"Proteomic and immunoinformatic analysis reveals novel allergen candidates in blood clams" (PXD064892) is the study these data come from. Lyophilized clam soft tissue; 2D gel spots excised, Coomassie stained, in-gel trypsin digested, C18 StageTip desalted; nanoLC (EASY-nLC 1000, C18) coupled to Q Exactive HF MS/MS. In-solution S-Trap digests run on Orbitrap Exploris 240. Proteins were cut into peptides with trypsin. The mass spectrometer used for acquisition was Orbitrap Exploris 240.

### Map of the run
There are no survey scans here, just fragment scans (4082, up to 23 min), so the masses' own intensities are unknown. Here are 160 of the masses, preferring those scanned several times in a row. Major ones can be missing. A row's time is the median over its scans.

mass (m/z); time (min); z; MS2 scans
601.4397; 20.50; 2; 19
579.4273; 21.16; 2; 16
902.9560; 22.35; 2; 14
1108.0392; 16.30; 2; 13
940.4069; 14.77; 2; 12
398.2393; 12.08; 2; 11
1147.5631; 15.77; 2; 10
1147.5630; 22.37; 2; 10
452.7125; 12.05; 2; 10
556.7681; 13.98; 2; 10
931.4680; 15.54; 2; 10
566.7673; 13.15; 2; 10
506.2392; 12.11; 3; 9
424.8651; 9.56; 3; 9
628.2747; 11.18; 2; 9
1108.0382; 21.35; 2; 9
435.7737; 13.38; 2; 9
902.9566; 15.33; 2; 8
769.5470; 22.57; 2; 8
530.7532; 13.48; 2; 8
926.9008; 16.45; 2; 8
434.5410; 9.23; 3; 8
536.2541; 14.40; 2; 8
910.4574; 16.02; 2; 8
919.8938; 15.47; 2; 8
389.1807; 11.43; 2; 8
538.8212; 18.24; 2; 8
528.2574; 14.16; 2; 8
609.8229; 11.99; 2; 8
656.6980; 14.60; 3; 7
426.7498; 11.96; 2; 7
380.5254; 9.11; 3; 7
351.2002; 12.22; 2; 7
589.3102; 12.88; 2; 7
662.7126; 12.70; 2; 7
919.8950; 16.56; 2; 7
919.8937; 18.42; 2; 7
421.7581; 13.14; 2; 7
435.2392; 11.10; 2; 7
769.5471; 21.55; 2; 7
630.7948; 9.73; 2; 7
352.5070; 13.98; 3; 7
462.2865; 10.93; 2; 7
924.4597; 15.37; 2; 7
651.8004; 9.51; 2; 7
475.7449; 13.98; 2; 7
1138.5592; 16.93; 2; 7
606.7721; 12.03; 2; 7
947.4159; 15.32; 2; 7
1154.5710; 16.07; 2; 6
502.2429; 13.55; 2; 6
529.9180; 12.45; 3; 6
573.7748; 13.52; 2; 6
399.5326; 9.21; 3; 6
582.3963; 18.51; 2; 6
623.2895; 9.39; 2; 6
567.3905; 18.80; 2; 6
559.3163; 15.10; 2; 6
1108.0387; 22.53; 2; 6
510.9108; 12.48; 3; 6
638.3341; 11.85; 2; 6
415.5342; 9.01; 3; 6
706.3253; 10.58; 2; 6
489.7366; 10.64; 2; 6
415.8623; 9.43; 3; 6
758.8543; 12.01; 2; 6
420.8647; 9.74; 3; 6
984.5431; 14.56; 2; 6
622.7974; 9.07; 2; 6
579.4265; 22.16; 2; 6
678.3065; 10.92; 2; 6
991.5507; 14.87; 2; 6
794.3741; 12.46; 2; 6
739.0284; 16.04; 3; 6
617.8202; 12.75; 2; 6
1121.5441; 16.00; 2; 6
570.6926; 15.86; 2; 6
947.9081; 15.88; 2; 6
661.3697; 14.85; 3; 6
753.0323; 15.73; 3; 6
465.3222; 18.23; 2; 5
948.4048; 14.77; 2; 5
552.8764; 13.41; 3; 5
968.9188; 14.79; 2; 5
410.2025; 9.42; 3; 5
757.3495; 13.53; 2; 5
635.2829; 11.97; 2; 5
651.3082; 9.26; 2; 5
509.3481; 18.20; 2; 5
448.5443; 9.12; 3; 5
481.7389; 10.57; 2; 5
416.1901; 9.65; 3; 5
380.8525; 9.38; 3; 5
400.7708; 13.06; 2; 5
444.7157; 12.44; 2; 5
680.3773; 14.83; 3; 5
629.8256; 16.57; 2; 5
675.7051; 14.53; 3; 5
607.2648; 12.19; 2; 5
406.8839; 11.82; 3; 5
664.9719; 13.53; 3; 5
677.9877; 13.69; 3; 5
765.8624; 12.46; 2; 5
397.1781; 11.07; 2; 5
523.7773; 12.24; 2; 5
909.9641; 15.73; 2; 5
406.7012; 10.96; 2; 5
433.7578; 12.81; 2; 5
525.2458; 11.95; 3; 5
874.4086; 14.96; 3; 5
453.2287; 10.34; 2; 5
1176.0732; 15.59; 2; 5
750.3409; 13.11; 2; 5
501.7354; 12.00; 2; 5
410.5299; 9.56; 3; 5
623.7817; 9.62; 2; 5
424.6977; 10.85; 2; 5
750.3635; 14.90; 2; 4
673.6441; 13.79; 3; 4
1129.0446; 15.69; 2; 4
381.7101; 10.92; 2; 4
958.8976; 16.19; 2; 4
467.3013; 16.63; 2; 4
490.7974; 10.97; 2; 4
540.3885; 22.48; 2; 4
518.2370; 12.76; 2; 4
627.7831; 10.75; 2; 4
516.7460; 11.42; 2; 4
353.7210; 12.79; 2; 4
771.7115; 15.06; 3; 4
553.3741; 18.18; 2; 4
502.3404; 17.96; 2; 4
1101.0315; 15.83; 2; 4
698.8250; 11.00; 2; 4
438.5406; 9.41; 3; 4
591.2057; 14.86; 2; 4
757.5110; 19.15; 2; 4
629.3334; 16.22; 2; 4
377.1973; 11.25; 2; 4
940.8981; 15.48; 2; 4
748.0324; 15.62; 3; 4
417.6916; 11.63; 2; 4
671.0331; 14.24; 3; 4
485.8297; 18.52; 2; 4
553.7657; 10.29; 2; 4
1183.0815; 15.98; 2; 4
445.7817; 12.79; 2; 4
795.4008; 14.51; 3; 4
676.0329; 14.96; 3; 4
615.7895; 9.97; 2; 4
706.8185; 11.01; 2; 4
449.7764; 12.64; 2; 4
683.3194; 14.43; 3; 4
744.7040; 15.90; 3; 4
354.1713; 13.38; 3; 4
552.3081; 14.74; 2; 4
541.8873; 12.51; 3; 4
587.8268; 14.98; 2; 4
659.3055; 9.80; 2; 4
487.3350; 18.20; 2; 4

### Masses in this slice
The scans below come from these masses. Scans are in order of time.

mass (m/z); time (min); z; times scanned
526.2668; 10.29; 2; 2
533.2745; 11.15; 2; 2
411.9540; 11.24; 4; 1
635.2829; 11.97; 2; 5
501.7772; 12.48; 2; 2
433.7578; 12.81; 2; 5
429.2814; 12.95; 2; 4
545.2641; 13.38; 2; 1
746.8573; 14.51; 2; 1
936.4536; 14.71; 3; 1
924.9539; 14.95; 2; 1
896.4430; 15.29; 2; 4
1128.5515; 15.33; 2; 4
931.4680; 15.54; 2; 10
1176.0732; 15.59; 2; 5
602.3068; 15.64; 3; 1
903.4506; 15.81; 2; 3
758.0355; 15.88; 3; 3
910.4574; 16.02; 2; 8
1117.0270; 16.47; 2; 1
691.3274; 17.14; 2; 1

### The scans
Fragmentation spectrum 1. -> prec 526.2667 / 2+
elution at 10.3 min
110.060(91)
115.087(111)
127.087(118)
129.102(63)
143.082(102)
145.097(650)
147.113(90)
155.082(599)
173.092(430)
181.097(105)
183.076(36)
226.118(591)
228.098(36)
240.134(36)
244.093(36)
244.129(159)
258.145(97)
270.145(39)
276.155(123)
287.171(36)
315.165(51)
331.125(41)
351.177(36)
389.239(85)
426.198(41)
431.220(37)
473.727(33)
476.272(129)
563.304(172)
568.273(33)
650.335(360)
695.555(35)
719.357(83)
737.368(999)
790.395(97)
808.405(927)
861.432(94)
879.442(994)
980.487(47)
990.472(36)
Annotated peaks: AA-28 internal (115.09) | y1-18 (129.10) | AA internal (143.08) | a2 (145.10) | y1 (147.11) | b2-18 (155.08) | b2 (173.09) | b3-18 (226.12) | b3 (244.13) | y2-18 (258.15) | y2 (276.16) | a4 (287.17) | b4 (315.17) | y3 (389.24) | y9-18^2+ (431.22) | y4 (476.27) | y5 (563.30) | y6 (650.34) | y7-18 (719.36) | y7 (737.37) | y8-18 (790.40) | y8 (808.41) | y9-18 (861.43) | y9 (879.44) | y10 (980.49)
Likeliest peptide: ATAASSSSLEK
Probability correct: 99%

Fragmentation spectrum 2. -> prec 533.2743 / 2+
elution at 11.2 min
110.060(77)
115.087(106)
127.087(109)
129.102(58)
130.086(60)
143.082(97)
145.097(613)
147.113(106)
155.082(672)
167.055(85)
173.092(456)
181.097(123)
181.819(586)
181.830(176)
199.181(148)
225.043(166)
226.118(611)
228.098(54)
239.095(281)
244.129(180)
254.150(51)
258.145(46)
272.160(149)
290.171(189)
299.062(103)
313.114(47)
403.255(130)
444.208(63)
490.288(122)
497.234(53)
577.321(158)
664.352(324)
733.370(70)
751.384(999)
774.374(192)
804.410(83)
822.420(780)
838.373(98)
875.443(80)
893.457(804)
Relative to scan 1, this peptide measures about 14.02 Da heavier. The peaks in common include that scan's b2, b3 and y1. Moved by the same mass: that scan's y2 to 290.17, y3 to 403.26, y4 to 490.29, y5 to 577.32, y6 to 664.35.
Annotated peaks: AA-28 internal (115.09) | y1-18 (129.10) | y1-17 (130.09) | AA internal (143.08) | a2 (145.10) | y1 (147.11) | b2-18 (155.08) | b2 (173.09) | b3-18 (226.12) | b3 (244.13) | y2-18 (272.16) | y2 (290.17) | y3 (403.26) | y4 (490.29) | y5 (577.32) | y6 (664.35) | y7-18 (733.37) | y7 (751.38) | y8-18 (804.41) | y8 (822.42) | y9-18 (875.44) | y9 (893.46)
Likeliest peptide: ATAASSSSLE[Methyl]K
Probability correct: 90%

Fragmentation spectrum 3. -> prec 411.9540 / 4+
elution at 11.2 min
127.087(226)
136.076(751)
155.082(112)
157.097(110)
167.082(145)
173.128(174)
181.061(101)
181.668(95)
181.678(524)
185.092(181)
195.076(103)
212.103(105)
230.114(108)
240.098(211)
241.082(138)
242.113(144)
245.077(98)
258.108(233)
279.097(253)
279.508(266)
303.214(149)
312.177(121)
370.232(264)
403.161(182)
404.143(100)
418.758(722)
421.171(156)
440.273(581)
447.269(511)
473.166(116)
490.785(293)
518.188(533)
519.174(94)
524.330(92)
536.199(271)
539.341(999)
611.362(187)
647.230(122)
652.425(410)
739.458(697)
Annotated peaks: GP-28 internal (127.09) | immonium Y (136.08) | GP internal (155.08) | PS-28 internal (157.10) | PS-18 internal (167.08) | PS internal (185.09) | a2 (230.11) | b2-18 (240.10) | b2-17 (241.08) | SGP internal (242.11) | DE internal (245.08) | b2 (258.11) | YD internal (279.10) | y7^3+ (279.51) | y2 (303.21) | y6^2+ (370.23) | b3-18 (403.16) | b3-17 (404.14) | y7^2+ (418.76) | b3 (421.17) | y3 (440.27) | y8^2+ (447.27) | y9^2+ (490.79) | b4-18 (518.19) | b4-17 (519.17) | b4 (536.20) | y4 (539.34) | b5-18 (647.23) | y5 (652.43) | y6 (739.46)
Likeliest peptide: QEYDESGPSIVHRK
Probability correct: 90%

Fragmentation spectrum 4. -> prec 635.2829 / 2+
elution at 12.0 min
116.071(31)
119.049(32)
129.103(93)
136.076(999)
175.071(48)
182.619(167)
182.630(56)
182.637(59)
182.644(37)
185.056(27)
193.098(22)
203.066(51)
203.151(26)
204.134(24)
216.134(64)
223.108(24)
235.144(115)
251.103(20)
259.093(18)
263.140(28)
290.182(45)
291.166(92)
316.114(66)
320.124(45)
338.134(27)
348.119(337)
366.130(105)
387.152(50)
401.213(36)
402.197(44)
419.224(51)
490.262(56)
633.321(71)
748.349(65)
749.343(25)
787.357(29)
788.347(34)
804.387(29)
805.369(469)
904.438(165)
Annotated peaks: nothing assigned
Likeliest peptide: no reliable match

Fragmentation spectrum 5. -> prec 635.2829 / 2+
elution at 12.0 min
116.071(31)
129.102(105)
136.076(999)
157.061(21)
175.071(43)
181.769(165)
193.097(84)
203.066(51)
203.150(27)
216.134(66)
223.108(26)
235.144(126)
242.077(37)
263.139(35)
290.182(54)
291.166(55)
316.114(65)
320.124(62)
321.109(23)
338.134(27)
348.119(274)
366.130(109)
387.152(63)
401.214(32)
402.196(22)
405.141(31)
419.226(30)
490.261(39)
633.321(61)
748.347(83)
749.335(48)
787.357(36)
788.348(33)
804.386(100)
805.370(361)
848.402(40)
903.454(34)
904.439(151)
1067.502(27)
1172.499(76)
Annotated peaks: nothing assigned
Likeliest peptide: unassigned

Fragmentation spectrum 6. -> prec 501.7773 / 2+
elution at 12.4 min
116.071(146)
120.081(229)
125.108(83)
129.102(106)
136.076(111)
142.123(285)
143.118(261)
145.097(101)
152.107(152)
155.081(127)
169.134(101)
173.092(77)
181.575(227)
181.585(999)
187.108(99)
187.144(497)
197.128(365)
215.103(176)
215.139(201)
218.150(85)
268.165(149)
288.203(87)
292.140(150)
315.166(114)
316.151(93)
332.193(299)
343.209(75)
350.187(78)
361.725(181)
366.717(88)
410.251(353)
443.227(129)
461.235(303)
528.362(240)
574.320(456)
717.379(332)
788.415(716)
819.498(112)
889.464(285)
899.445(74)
Annotated peaks: y1-18 (129.10) | TA-28 internal (145.10) | TA-18 internal (155.08) | TA internal (173.09) | AE[Methyl]-28 internal (187.11) | a2 (187.14) | b2-18 (197.13) | AE[Methyl] internal (215.10) | b2 (215.14) | y2 (218.15) | b3-18 (268.17) | y3-17 (315.17) | TAE[Methyl] internal (316.15) | y3 (332.19) | y6-18^2+ (350.19) | y4-18 (443.23) | y4 (461.24) | y5 (574.32) | y6 (717.38) | y7 (788.42) | y8 (889.46)
Likeliest peptide: LTAE[Methyl]IENAK
Probability correct: 90%

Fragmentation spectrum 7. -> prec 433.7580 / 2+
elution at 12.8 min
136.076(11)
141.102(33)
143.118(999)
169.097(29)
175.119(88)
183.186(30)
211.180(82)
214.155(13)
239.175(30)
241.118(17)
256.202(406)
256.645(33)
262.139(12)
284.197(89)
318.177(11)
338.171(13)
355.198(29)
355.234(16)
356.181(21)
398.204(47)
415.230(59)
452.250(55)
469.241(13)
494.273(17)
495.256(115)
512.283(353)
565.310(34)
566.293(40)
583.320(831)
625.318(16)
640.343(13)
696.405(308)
Annotated peaks: a2 (143.12) | a3 (256.20) | y4^2+ (256.65) | y2 (262.14) | b3 (284.20) | b4 (355.23) | y4-18 (494.27) | y4-17 (495.26) | y4 (512.28) | y5-18 (565.31) | y5-17 (566.29) | y5 (583.32) | y6 (696.41)
Likeliest peptide: GLLAHLDK
Probability correct: 95%

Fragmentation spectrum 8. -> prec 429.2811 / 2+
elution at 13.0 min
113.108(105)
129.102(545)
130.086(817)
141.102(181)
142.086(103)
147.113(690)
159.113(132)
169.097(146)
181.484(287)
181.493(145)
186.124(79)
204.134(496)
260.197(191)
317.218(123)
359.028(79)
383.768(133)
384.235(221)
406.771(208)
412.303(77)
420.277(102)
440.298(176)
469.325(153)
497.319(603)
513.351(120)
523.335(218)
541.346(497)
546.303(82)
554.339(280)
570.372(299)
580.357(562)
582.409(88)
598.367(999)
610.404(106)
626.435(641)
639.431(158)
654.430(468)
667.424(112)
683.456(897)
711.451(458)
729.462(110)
Annotated peaks: y1-18 (129.10) | y1-17 (130.09) | y1 (147.11) | y2 (260.20) | b4 (384.24) | precursor-18^2+ (420.28) | a5 (469.33) | b5 (497.32) | a6 (570.37) | b6-18 (580.36) | b6 (598.37) | a7 (683.46) | b7 (711.45)
Likeliest peptide: RGLGLTLK
Probability correct: 95%

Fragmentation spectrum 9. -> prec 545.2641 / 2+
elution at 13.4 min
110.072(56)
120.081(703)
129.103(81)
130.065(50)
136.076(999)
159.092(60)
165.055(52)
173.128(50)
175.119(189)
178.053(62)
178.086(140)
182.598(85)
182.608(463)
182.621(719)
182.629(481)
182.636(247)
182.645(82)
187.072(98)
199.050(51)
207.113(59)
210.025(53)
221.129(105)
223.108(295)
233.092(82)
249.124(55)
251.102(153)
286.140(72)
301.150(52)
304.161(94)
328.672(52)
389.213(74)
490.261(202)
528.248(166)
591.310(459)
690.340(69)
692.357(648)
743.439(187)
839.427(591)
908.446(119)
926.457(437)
Annotated peaks: immonium F (120.08) | immonium Y (136.08) | y1 (175.12) | FT-28 internal (221.13) | a2 (223.11) | b2-18 (233.09) | FT internal (249.12) | b2 (251.10) | y2-17 (301.15) | y3 (389.21) | y4 (490.26) | y5 (591.31) | y6 (692.36) | y7 (839.43) | y8-18 (908.45) | y8 (926.46)
Likeliest peptide: YSFTTTAE[Methyl]R
Probability correct: 85%

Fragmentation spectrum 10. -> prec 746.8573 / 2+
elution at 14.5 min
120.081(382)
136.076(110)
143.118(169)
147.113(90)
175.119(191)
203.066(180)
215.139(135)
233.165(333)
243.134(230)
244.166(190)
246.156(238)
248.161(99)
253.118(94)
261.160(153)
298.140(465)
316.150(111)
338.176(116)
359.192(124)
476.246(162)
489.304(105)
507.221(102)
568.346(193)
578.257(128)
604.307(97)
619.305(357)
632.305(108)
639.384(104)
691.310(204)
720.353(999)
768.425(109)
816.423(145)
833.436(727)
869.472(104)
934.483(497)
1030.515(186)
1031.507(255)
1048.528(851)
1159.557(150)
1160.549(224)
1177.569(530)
Annotated peaks: y1 (175.12) | b2 (203.07) | TL internal (215.14) | LE internal (243.13) | y2 (246.16) | b3-18 (298.14) | b3 (316.15) | y4 (476.25) | y5 (619.31) | y6 (720.35) | y7 (833.44) | y8 (934.48) | y9-18 (1030.52) | y9-17 (1031.51) | y9 (1048.53) | y10-18 (1159.56) | y10-17 (1160.55) | y10 (1177.57)
Likeliest peptide: DSLENTLTE[Methyl]TEAR
Probability correct: 90%

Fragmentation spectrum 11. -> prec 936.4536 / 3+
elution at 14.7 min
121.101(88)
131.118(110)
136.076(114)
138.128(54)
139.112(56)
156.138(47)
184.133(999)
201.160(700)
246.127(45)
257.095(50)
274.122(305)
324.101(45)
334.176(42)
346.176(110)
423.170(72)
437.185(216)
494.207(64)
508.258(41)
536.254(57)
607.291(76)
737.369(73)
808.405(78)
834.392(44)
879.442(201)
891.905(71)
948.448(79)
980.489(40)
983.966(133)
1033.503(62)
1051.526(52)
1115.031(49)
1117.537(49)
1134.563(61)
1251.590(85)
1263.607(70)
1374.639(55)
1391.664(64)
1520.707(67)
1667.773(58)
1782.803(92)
Annotated peaks: immonium Y (136.08) | y7 (737.37) | y8 (808.41) | y9 (879.44) | y10 (980.49) | y11 (1051.53)
Likeliest peptide: EKLC[Carbamidomethyl]YVALDFEQ[Deamidated]EKATAASSSSLEK isolated at M+2
Probability correct: 50%
Close rivals: EKLC[Carbamidomethyl]YVALDFEQEKATAASSSSLEK isolated at M+3 10%

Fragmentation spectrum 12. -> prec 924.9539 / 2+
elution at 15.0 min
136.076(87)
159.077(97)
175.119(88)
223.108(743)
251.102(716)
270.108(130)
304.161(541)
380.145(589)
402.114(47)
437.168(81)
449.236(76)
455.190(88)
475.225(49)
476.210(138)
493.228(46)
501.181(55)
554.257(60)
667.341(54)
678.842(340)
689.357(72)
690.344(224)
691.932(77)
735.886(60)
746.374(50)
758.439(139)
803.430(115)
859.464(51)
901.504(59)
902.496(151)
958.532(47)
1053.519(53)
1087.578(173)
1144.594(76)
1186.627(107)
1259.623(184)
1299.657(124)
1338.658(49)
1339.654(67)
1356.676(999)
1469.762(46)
Annotated peaks: immonium Y (136.08) | y1 (175.12) | a2 (223.11) | b2 (251.10) | PD[Carbamidomethyl] internal (270.11) | y2 (304.16) | b3 (380.15) | PD[Carbamidomethyl]GQ internal (455.19) | y4 (476.21) | b4 (493.23) | PD[Carbamidomethyl]GQV internal (554.26) | PD[Carbamidomethyl]GQVI internal (667.34) | y12^2+ (678.84) | y6 (690.34) | y7 (803.43) | y8 (902.50) | y10 (1087.58) | y11 (1259.62) | y12-18 (1338.66) | y12-17 (1339.65) | y12 (1356.68) | y13 (1469.76)
Likeliest peptide: SYELPD[Carbamidomethyl]GQVITIGDER
Probability correct: 70%

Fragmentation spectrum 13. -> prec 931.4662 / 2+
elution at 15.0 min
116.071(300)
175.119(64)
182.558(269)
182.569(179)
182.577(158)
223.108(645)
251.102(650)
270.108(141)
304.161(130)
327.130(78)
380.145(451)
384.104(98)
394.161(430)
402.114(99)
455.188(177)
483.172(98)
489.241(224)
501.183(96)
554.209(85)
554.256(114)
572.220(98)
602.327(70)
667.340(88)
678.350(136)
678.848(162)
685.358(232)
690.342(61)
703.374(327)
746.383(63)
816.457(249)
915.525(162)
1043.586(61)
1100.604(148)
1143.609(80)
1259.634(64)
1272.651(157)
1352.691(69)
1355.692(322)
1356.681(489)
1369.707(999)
Annotated peaks: y1 (175.12) | a2 (223.11) | b2 (251.10) | PD[Carbamidomethyl] internal (270.11) | y2 (304.16) | PD[Carbamidomethyl]G internal (327.13) | b3 (380.15) | PD[Carbamidomethyl]GQ internal (455.19) | y12^2+ (685.36) | y8 (915.53) | y9 (1043.59) | y10 (1100.60) | y11 (1272.65) | y12-17 (1352.69) | y12 (1369.71)
Likeliest peptide: SYELPD[Carbamidomethyl]GQIITIGNER
Probability correct: 75%

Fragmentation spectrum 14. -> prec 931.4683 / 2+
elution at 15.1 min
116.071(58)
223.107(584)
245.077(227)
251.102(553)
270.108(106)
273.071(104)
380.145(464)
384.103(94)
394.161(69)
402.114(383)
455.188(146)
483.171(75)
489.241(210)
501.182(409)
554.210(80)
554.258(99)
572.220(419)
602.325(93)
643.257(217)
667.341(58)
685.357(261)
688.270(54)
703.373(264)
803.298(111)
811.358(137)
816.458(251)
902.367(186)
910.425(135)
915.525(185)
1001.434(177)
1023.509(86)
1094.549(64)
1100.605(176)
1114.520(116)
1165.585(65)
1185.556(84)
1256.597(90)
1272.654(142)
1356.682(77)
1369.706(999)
Annotated peaks: a2 (223.11) | b2 (251.10) | PD[Carbamidomethyl] internal (270.11) | b3 (380.15) | PD[Carbamidomethyl]GQ internal (455.19) | y12^2+ (685.36) | y8 (915.53) | y10 (1100.61) | y11 (1272.65) | y12 (1369.71)
Likeliest peptide: SYELPD[Carbamidomethyl]GQIITIGNER
Probability correct: 40%

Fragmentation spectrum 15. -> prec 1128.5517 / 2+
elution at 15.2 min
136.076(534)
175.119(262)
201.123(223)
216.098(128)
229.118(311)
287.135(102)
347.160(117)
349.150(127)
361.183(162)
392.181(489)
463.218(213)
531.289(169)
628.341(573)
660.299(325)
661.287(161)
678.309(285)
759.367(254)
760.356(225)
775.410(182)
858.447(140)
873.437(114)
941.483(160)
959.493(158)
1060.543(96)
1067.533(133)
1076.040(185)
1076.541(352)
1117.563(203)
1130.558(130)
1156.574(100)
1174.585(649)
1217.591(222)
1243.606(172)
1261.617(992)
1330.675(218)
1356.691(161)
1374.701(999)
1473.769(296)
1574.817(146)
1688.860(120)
Annotated peaks: nothing assigned
Likeliest peptide: no reliable match

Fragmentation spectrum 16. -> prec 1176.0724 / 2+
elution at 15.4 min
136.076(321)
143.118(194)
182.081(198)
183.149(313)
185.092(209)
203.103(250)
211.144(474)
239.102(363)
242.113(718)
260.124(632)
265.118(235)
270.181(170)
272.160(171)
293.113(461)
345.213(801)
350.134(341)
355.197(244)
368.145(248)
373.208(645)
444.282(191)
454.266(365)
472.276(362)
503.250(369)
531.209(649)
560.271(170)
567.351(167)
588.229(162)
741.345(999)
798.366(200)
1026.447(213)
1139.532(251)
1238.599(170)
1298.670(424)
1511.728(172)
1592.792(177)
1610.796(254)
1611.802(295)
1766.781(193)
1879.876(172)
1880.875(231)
Annotated peaks: immonium Y (136.08) | b2-18 (185.09) | b2 (203.10) | b3-18 (242.11) | b3 (260.12) | GIV internal (270.18) | TGI internal (272.16) | a4 (345.21) | YEG internal (350.13) | b4-18 (355.20) | b4 (373.21) | a5 (444.28) | b5-18 (454.27) | b5 (472.28) | PIYE internal (503.25) | PIYEG internal (560.27) | b6-18 (567.35) | y17 (1766.78) | y18 (1879.88) | y18 M+1 (1880.88)
Likeliest peptide: TTGIVLDSGDGVSHTVPIYEGYA
Probability correct: 60%

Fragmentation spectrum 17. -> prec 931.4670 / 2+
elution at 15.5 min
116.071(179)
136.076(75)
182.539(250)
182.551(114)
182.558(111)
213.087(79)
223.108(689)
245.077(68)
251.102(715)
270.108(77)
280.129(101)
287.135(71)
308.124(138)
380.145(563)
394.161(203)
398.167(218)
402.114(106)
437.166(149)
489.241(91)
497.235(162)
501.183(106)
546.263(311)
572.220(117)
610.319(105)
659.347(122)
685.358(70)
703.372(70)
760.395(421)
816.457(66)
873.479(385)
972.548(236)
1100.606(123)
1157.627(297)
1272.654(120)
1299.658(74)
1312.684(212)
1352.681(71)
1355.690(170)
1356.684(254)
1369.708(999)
Annotated peaks: immonium Y (136.08) | PD internal (213.09) | a2 (223.11) | b2 (251.10) | PDG internal (270.11) | b3 (380.15) | PDGQ internal (398.17) | y12^2+ (685.36) | y8 (972.55) | y9 (1100.61) | y10 (1157.63) | y11 (1272.65) | b12-18 (1312.68) | y12-17 (1352.68) | y12 (1369.71)
Likeliest peptide: SYELPDGQIITIGNE[Carbamidomethyl]R
Probability correct: 30%

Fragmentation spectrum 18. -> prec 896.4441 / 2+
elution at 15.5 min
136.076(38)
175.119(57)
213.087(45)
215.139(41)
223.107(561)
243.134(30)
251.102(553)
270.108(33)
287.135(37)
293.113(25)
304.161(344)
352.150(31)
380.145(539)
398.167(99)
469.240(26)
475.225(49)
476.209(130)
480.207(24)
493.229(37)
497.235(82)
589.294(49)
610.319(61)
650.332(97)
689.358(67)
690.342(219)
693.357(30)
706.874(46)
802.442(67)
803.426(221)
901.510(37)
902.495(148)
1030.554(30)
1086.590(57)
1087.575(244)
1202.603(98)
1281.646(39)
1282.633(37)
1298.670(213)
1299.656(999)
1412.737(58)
Annotated peaks: immonium Y (136.08) | y1 (175.12) | PD internal (213.09) | IT internal (215.14) | a2 (223.11) | EL internal (243.13) | b2 (251.10) | PDG internal (270.11) | y2-17 (287.14) | YE internal (293.11) | y2 (304.16) | a3 (352.15) | b3 (380.15) | PDGQ internal (398.17) | y4 (476.21) | b4 (493.23) | PDGQV internal (497.24) | y5 (589.29) | PDGQVI internal (610.32) | y12^2+ (650.33) | y6 (690.34) | y13^2+ (706.87) | y7 (803.43) | y8 (902.50) | y9 (1030.55) | y10 (1087.58) | y11 (1202.60) | y12-18 (1281.65) | y12-17 (1282.63) | b12-18 (1298.67) | y12 (1299.66) | y13 (1412.74)
Likeliest peptide: SYELPDGQVITIGDER
Probability correct: 99%

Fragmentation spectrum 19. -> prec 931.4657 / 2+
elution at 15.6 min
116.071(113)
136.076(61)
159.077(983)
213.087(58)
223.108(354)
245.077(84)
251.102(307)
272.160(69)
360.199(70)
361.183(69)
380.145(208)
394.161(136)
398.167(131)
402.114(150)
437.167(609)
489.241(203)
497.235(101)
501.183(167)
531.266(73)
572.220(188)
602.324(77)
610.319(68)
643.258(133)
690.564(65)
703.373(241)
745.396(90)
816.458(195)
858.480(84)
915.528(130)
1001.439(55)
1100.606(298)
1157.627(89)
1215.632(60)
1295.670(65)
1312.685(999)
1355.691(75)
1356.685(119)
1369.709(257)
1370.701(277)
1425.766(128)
Annotated peaks: immonium Y (136.08) | PD internal (213.09) | a2 (223.11) | b2 (251.10) | TIG internal (272.16) | PDGQ internal (398.17) | b3 (437.17) | y8 (915.53) | y10 (1100.61) | y11 (1215.63) | y12-17 (1295.67) | y12 (1312.69) | b12-18 (1369.71) | b12-18 M+1 (1370.70) | y13 (1425.77)
Likeliest peptide: SYE[Carbamidomethyl]LPDGQIITIGNER
Probability correct: 35%

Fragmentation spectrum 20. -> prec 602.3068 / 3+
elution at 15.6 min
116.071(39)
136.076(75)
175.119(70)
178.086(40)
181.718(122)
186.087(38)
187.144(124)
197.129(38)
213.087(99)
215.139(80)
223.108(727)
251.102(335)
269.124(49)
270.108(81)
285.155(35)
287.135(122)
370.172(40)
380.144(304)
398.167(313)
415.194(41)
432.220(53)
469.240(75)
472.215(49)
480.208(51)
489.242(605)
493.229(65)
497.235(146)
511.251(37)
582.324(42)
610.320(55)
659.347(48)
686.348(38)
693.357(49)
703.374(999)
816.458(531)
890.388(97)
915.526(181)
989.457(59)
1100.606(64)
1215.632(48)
Annotated peaks: immonium Y (136.08) | y1 (175.12) | a2 (223.11) | b2 (251.10) | PDG internal (270.11) | IGN internal (285.16) | y2-17 (287.14) | b3 (380.14) | PDGQ internal (398.17) | b4 (493.23) | PDGQI internal (511.25) | b8 (890.39) | y8 (915.53) | y10 (1100.61) | y11 (1215.63)
Likeliest peptide: SYELPDGQIITIGNER
Probability correct: 90%

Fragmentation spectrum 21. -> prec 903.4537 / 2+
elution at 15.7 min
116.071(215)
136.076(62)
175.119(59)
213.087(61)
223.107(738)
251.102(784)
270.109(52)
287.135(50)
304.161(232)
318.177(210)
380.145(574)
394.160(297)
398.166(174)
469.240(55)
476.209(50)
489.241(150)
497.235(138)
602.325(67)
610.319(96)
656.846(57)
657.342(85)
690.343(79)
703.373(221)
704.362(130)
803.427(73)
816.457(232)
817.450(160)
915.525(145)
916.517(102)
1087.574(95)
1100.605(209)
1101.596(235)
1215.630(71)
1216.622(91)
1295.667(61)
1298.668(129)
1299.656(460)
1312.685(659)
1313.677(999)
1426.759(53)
Compared with scan 20, this peptide measures about 0.99 Da heavier. The peaks in common include that scan's b2, b3 and y1. Shifted by that mass: scan 20's y8 to 916.52, y10 to 1101.60, y11 to 1216.62.
Annotated peaks: immonium Y (136.08) | y1 (175.12) | PD internal (213.09) | a2 (223.11) | b2 (251.10) | PDG internal (270.11) | y2-17 (287.14) | y2 (304.16) | b3 (380.15) | PDGQ internal (398.17) | y4 (476.21) | y12^2+ (657.34) | y6 (690.34) | y7 (803.43) | y8 (916.52) | y10 (1101.60) | y11 (1216.62) | y12-18 (1295.67) | b12-18 (1312.69) | y12 (1313.68) | y13 (1426.76)
Likeliest peptide: SYELPDGQIITIGN[Deamidated]ER
Probability correct: 90%

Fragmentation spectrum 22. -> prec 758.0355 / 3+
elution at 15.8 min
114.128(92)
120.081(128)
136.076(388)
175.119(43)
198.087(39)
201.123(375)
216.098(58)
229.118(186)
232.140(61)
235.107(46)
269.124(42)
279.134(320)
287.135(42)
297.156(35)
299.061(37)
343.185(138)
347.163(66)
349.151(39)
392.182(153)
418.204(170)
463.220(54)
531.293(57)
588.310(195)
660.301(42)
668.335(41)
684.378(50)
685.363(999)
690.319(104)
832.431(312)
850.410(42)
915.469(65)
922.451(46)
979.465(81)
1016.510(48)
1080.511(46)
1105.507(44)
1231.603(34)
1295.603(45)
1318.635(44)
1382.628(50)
Annotated peaks: immonium F (120.08) | immonium Y (136.08) | y1 (175.12) | NT-18 internal (198.09) | a2 (201.12) | NT internal (216.10) | b2 (229.12) | YA internal (235.11) | ANT-18 internal (269.12) | ANT internal (287.14) | y6^2+ (343.19) | YAN internal (349.15) | b3 (392.18) | y3 (418.20) | b4 (463.22) | y4 (531.29) | y5 (588.31) | b6-18 (660.30) | y6-17 (668.34) | y6 (685.36) | y7 (832.43) | y8-64 (915.47) | y8 (979.47) | b10-18 (1016.51) | y9 (1080.51) | y12-64 (1231.60) | y12 (1295.60) | y13-64 (1318.64) | y13 (1382.63)
Likeliest peptide: DLYANTVLSGGTTM[Oxidation]FPGIAD[Carbamidomethyl]R
Probability correct: 75%

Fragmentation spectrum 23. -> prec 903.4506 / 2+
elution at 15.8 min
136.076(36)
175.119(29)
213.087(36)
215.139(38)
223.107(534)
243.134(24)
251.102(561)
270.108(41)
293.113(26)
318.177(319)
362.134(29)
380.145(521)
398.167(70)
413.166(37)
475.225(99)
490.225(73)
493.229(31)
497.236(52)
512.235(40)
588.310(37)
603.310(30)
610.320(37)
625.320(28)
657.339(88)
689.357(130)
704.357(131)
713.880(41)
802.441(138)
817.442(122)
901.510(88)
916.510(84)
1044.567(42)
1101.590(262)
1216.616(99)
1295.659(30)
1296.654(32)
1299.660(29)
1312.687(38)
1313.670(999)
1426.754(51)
Relative to scan 18, this peptide measures about 14.01 Da heavier. Recurring here: that scan's b2, b3, b4 and y1. Moved by the same mass: scan 18's y2 to 318.18, y4 to 490.23, y5 to 603.31, y6 to 704.36, y7 to 817.44.
Annotated peaks: immonium Y (136.08) | y1 (175.12) | PD internal (213.09) | IT internal (215.14) | a2 (223.11) | EL internal (243.13) | b2 (251.10) | PDG internal (270.11) | YE internal (293.11) | y2 (318.18) | b3-18 (362.13) | b3 (380.15) | PDGQ internal (398.17) | y4 (490.23) | b4 (493.23) | PDGQV internal (497.24) | y5 (603.31) | PDGQVI internal (610.32) | y12^2+ (657.34) | y6 (704.36) | y13^2+ (713.88) | y7 (817.44) | y8 (916.51) | y9 (1044.57) | y10 (1101.59) | y11 (1216.62) | y12-18 (1295.66) | y12-17 (1296.65) | y12 (1313.67) | y13 (1426.75)
Likeliest peptide: SYELPDGQVITIGDE[Methyl]R
Probability correct: 90%

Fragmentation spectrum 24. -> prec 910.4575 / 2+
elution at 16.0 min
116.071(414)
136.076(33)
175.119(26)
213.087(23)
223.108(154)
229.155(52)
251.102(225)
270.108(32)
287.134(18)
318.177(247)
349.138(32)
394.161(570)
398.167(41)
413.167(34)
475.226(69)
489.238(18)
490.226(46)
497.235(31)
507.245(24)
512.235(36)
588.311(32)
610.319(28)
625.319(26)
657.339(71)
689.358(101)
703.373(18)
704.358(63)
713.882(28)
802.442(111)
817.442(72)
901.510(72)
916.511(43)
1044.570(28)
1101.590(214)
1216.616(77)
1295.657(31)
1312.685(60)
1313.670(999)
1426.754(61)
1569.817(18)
Compared with scan 23, the neutral mass is about 14.01 Da heavier. Recurring here: scan 23's y8, y9, y10, y11, y12, y12^2+, y13 and y13^2+. Moved by the same mass: that scan's b3 to 394.16, b4 to 507.25.
Annotated peaks: immonium Y (136.08) | y1 (175.12) | PD internal (213.09) | a2 (223.11) | b2 (251.10) | PDG internal (270.11) | y2 (318.18) | b3 (394.16) | PDGQ internal (398.17) | b4-18 (489.24) | y4 (490.23) | PDGQV internal (497.24) | b4 (507.25) | PDGQVI internal (610.32) | y12^2+ (657.34) | y6 (704.36) | y13^2+ (713.88) | y7 (817.44) | y8 (916.51) | y9 (1044.57) | y10 (1101.59) | y11 (1216.62) | y12-18 (1295.66) | b12-18 (1312.69) | y12 (1313.67) | y13 (1426.75) | y14 (1569.82)
Likeliest peptide: SYE[Methyl]LPDGQVITIGDE[Methyl]R
Probability correct: 90%

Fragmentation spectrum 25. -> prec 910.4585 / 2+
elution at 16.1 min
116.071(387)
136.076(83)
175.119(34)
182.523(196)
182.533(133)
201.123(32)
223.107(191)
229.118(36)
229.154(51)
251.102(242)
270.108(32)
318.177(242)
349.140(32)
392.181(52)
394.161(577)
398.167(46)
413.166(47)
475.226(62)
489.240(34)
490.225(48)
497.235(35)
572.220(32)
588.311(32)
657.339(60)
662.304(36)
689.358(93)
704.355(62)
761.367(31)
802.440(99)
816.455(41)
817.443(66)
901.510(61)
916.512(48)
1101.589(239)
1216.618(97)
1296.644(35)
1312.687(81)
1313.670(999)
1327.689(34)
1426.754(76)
Same precursor as scan 24 and at about the same time. Recurring here: that scan's y6, y7, y8, y10, y11, y12, y12^2+ and y13.
Annotated peaks: immonium Y (136.08) | y1 (175.12) | a2 (223.11) | b2 (251.10) | PDG internal (270.11) | y2 (318.18) | b3 (394.16) | PDGQ internal (398.17) | b4-18 (489.24) | y4 (490.23) | PDGQV internal (497.24) | y12^2+ (657.34) | y6 (704.36) | y7 (817.44) | y8 (916.51) | y10 (1101.59) | y11 (1216.62) | y12-17 (1296.64) | b12-18 (1312.69) | y12 (1313.67) | y13 (1426.75)
Likeliest peptide: SYE[Methyl]LPDGQVITIGDE[Methyl]R
Probability correct: 90%

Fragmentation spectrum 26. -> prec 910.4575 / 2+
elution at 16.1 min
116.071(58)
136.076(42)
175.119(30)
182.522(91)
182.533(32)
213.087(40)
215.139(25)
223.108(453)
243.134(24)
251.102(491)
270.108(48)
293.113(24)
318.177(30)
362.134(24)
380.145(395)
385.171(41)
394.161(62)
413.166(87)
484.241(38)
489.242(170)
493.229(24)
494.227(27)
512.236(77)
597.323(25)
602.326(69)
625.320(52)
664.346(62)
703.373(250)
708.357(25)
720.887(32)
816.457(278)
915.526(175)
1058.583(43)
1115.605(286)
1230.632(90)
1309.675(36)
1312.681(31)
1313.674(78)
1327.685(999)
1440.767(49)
Annotated peaks: nothing assigned
Likeliest peptide: no reliable match

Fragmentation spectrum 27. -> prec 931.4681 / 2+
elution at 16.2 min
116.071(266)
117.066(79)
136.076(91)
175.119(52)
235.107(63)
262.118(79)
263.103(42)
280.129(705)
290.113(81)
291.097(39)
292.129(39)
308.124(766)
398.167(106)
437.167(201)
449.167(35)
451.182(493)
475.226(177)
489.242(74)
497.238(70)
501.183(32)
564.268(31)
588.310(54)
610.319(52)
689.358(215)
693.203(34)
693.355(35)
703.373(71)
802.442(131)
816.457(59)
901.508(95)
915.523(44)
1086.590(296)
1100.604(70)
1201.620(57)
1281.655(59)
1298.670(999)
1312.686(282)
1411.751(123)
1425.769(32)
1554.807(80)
Relative to scan 20, this peptide measures about 57.02 Da heavier. Shared peaks include scan 20's y1, y8 and y10. Moved by the same mass: scan 20's b2 to 308.12, b3 to 437.17.
Annotated peaks: a1 (117.07) | immonium Y (136.08) | y1 (175.12) | a2 (280.13) | b2-18 (290.11) | b2 (308.12) | PDGQ internal (398.17) | b3 (437.17) | y4 (475.23) | y5 (588.31) | y6 (689.36) | y7 (802.44) | y8 (915.52) | y10 (1100.60) | y12 (1312.69) | y13 (1425.77) | y14 (1554.81)
Likeliest peptide: [Carbamidomethyl]-SYELPDGQIITIGNER
Probability correct: 70%

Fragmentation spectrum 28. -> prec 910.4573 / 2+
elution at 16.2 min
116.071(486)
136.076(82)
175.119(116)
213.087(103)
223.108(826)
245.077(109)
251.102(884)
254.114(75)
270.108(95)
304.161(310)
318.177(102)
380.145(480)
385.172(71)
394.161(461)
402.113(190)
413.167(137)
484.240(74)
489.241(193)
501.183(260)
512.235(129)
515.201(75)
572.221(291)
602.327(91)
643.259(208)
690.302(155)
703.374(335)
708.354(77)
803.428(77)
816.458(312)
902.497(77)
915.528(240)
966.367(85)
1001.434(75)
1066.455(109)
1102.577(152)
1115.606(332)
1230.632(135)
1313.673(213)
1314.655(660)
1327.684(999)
Annotated peaks: nothing assigned
Likeliest peptide: unknown

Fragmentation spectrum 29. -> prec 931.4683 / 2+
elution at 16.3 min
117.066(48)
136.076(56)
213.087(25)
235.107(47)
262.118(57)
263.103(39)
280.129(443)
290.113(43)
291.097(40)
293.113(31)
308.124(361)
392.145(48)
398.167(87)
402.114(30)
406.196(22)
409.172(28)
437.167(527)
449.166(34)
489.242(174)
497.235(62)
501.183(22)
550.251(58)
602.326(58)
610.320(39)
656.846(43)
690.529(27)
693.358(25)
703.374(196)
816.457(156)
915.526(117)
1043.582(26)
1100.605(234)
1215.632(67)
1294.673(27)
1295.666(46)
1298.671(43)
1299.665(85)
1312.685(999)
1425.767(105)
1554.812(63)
Annotated peaks: a1 (117.07) | immonium Y (136.08) | PD internal (213.09) | a2 (280.13) | b2-18 (290.11) | YE internal (293.11) | b2 (308.12) | PDGQ internal (398.17) | YEL internal (406.20) | a3 (409.17) | b3 (437.17) | b4 (550.25) | y12^2+ (656.85) | y8 (915.53) | y9 (1043.58) | y10 (1100.61) | y11 (1215.63) | y12-18 (1294.67) | y12-17 (1295.67) | y12 (1312.69) | y13 (1425.77) | y14 (1554.81)
Likeliest peptide: [Carbamidomethyl]-SYELPDGQIITIGNER
Probability correct: 40%

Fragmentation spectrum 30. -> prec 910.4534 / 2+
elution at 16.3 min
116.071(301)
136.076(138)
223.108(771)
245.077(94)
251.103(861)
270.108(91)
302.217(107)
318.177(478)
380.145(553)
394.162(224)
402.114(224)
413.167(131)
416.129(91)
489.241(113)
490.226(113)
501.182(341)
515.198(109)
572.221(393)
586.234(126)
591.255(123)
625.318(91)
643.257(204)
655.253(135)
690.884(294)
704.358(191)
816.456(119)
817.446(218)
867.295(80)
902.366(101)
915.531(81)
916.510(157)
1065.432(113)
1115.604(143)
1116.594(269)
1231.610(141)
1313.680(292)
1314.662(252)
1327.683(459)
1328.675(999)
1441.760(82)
Annotated peaks: nothing assigned
Likeliest peptide: not identified

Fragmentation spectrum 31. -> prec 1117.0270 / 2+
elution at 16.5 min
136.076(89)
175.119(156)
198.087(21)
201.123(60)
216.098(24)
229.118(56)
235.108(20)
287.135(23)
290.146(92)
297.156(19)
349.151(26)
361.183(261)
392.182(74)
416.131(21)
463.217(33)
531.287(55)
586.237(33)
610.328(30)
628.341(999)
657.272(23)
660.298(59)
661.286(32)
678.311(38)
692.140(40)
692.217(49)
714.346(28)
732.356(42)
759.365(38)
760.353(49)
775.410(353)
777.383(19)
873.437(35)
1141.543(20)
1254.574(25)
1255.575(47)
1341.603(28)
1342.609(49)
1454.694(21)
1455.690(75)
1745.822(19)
Annotated peaks: immonium Y (136.08) | y1 (175.12) | GGT-18 internal (198.09) | a2 (201.12) | GGT internal (216.10) | b2 (229.12) | YA internal (235.11) | y2 (290.15) | y3 (361.18) | b3 (392.18) | b4 (463.22) | y5 (531.29) | y6-18 (610.33) | y6 (628.34) | b6-18 (661.29) | b7-18 (760.35) | y15^2+ (777.38) | b8-18 (873.44) | y12 (1254.57) | y12 M+1 (1255.58) | y13 (1341.60) | y13 M+1 (1342.61) | y14 (1454.69) | y14 M+1 (1455.69)
Likeliest peptide: DLYADTVLSGGTTM[Oxidation]YPGIADR isolated at M+1
Probability correct: 98%

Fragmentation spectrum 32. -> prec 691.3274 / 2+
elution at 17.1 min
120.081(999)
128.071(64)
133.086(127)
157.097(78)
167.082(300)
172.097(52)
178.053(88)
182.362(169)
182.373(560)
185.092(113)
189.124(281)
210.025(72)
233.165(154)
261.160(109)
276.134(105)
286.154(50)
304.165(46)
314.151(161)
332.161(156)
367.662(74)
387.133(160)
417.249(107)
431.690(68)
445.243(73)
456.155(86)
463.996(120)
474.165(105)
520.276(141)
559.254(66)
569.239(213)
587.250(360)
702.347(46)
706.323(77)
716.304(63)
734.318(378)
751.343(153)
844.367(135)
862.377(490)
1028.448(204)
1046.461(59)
Annotated peaks: immonium F (120.08) | PS-28 internal (157.10) | PS-18 internal (167.08) | PS internal (185.09) | y2 (189.12) | LF-28 internal (233.17) | LF internal (261.16) | FQ internal (276.13) | PSF-18 internal (314.15) | PSF internal (332.16) | b3 (387.13) | PSFL internal (445.24) | b4-18 (456.16) | b4 (474.17) | y5 (520.28) | a5 (559.25) | b5-18 (569.24) | b5 (587.25) | PESLFQ internal (702.35) | a6 (706.32) | b6-18 (716.30) | b6 (734.32) | b7-18 (844.37) | b7 (862.38) | b9-18 (1028.45) | b9 (1046.46)
Likeliest peptide: C[Carbamidomethyl]PESLFQPSFLG
Probability correct: 99%

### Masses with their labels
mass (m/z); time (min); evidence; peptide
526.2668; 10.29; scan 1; ATAASSSSLEK
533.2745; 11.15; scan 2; ATAASSSSLE[Methyl]K
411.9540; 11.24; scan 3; QEYDESGPSIVHRK
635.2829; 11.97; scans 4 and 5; not assigned
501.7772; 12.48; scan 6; LTAE[Methyl]IENAK
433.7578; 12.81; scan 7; GLLAHLDK
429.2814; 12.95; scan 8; RGLGLTLK
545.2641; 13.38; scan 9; YSFTTTAE[Methyl]R
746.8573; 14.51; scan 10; DSLENTLTE[Methyl]TEAR
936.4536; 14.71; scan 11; EKLC[Carbamidomethyl]YVALDFEQ[Deamidated]EKATAASSSSLEK isolated at M+2 (uncertain)
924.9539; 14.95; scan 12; SYELPD[Carbamidomethyl]GQVITIGDER (uncertain)
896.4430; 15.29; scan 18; SYELPDGQVITIGDER
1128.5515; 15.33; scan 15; not assigned
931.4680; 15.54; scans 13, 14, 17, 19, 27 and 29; SYELPD[Carbamidomethyl]GQIITIGNER (uncertain)
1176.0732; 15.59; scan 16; TTGIVLDSGDGVSHTVPIYEGYA (uncertain)
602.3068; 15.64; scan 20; SYELPDGQIITIGNER
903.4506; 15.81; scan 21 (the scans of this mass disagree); SYELPDGQIITIGN[Deamidated]ER
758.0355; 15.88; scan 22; DLYANTVLSGGTTM[Oxidation]FPGIAD[Carbamidomethyl]R (uncertain)
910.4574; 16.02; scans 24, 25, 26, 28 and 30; SYE[Methyl]LPDGQVITIGDE[Methyl]R
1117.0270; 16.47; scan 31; DLYADTVLSGGTTM[Oxidation]YPGIADR isolated at M+1
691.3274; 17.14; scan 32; C[Carbamidomethyl]PESLFQPSFLG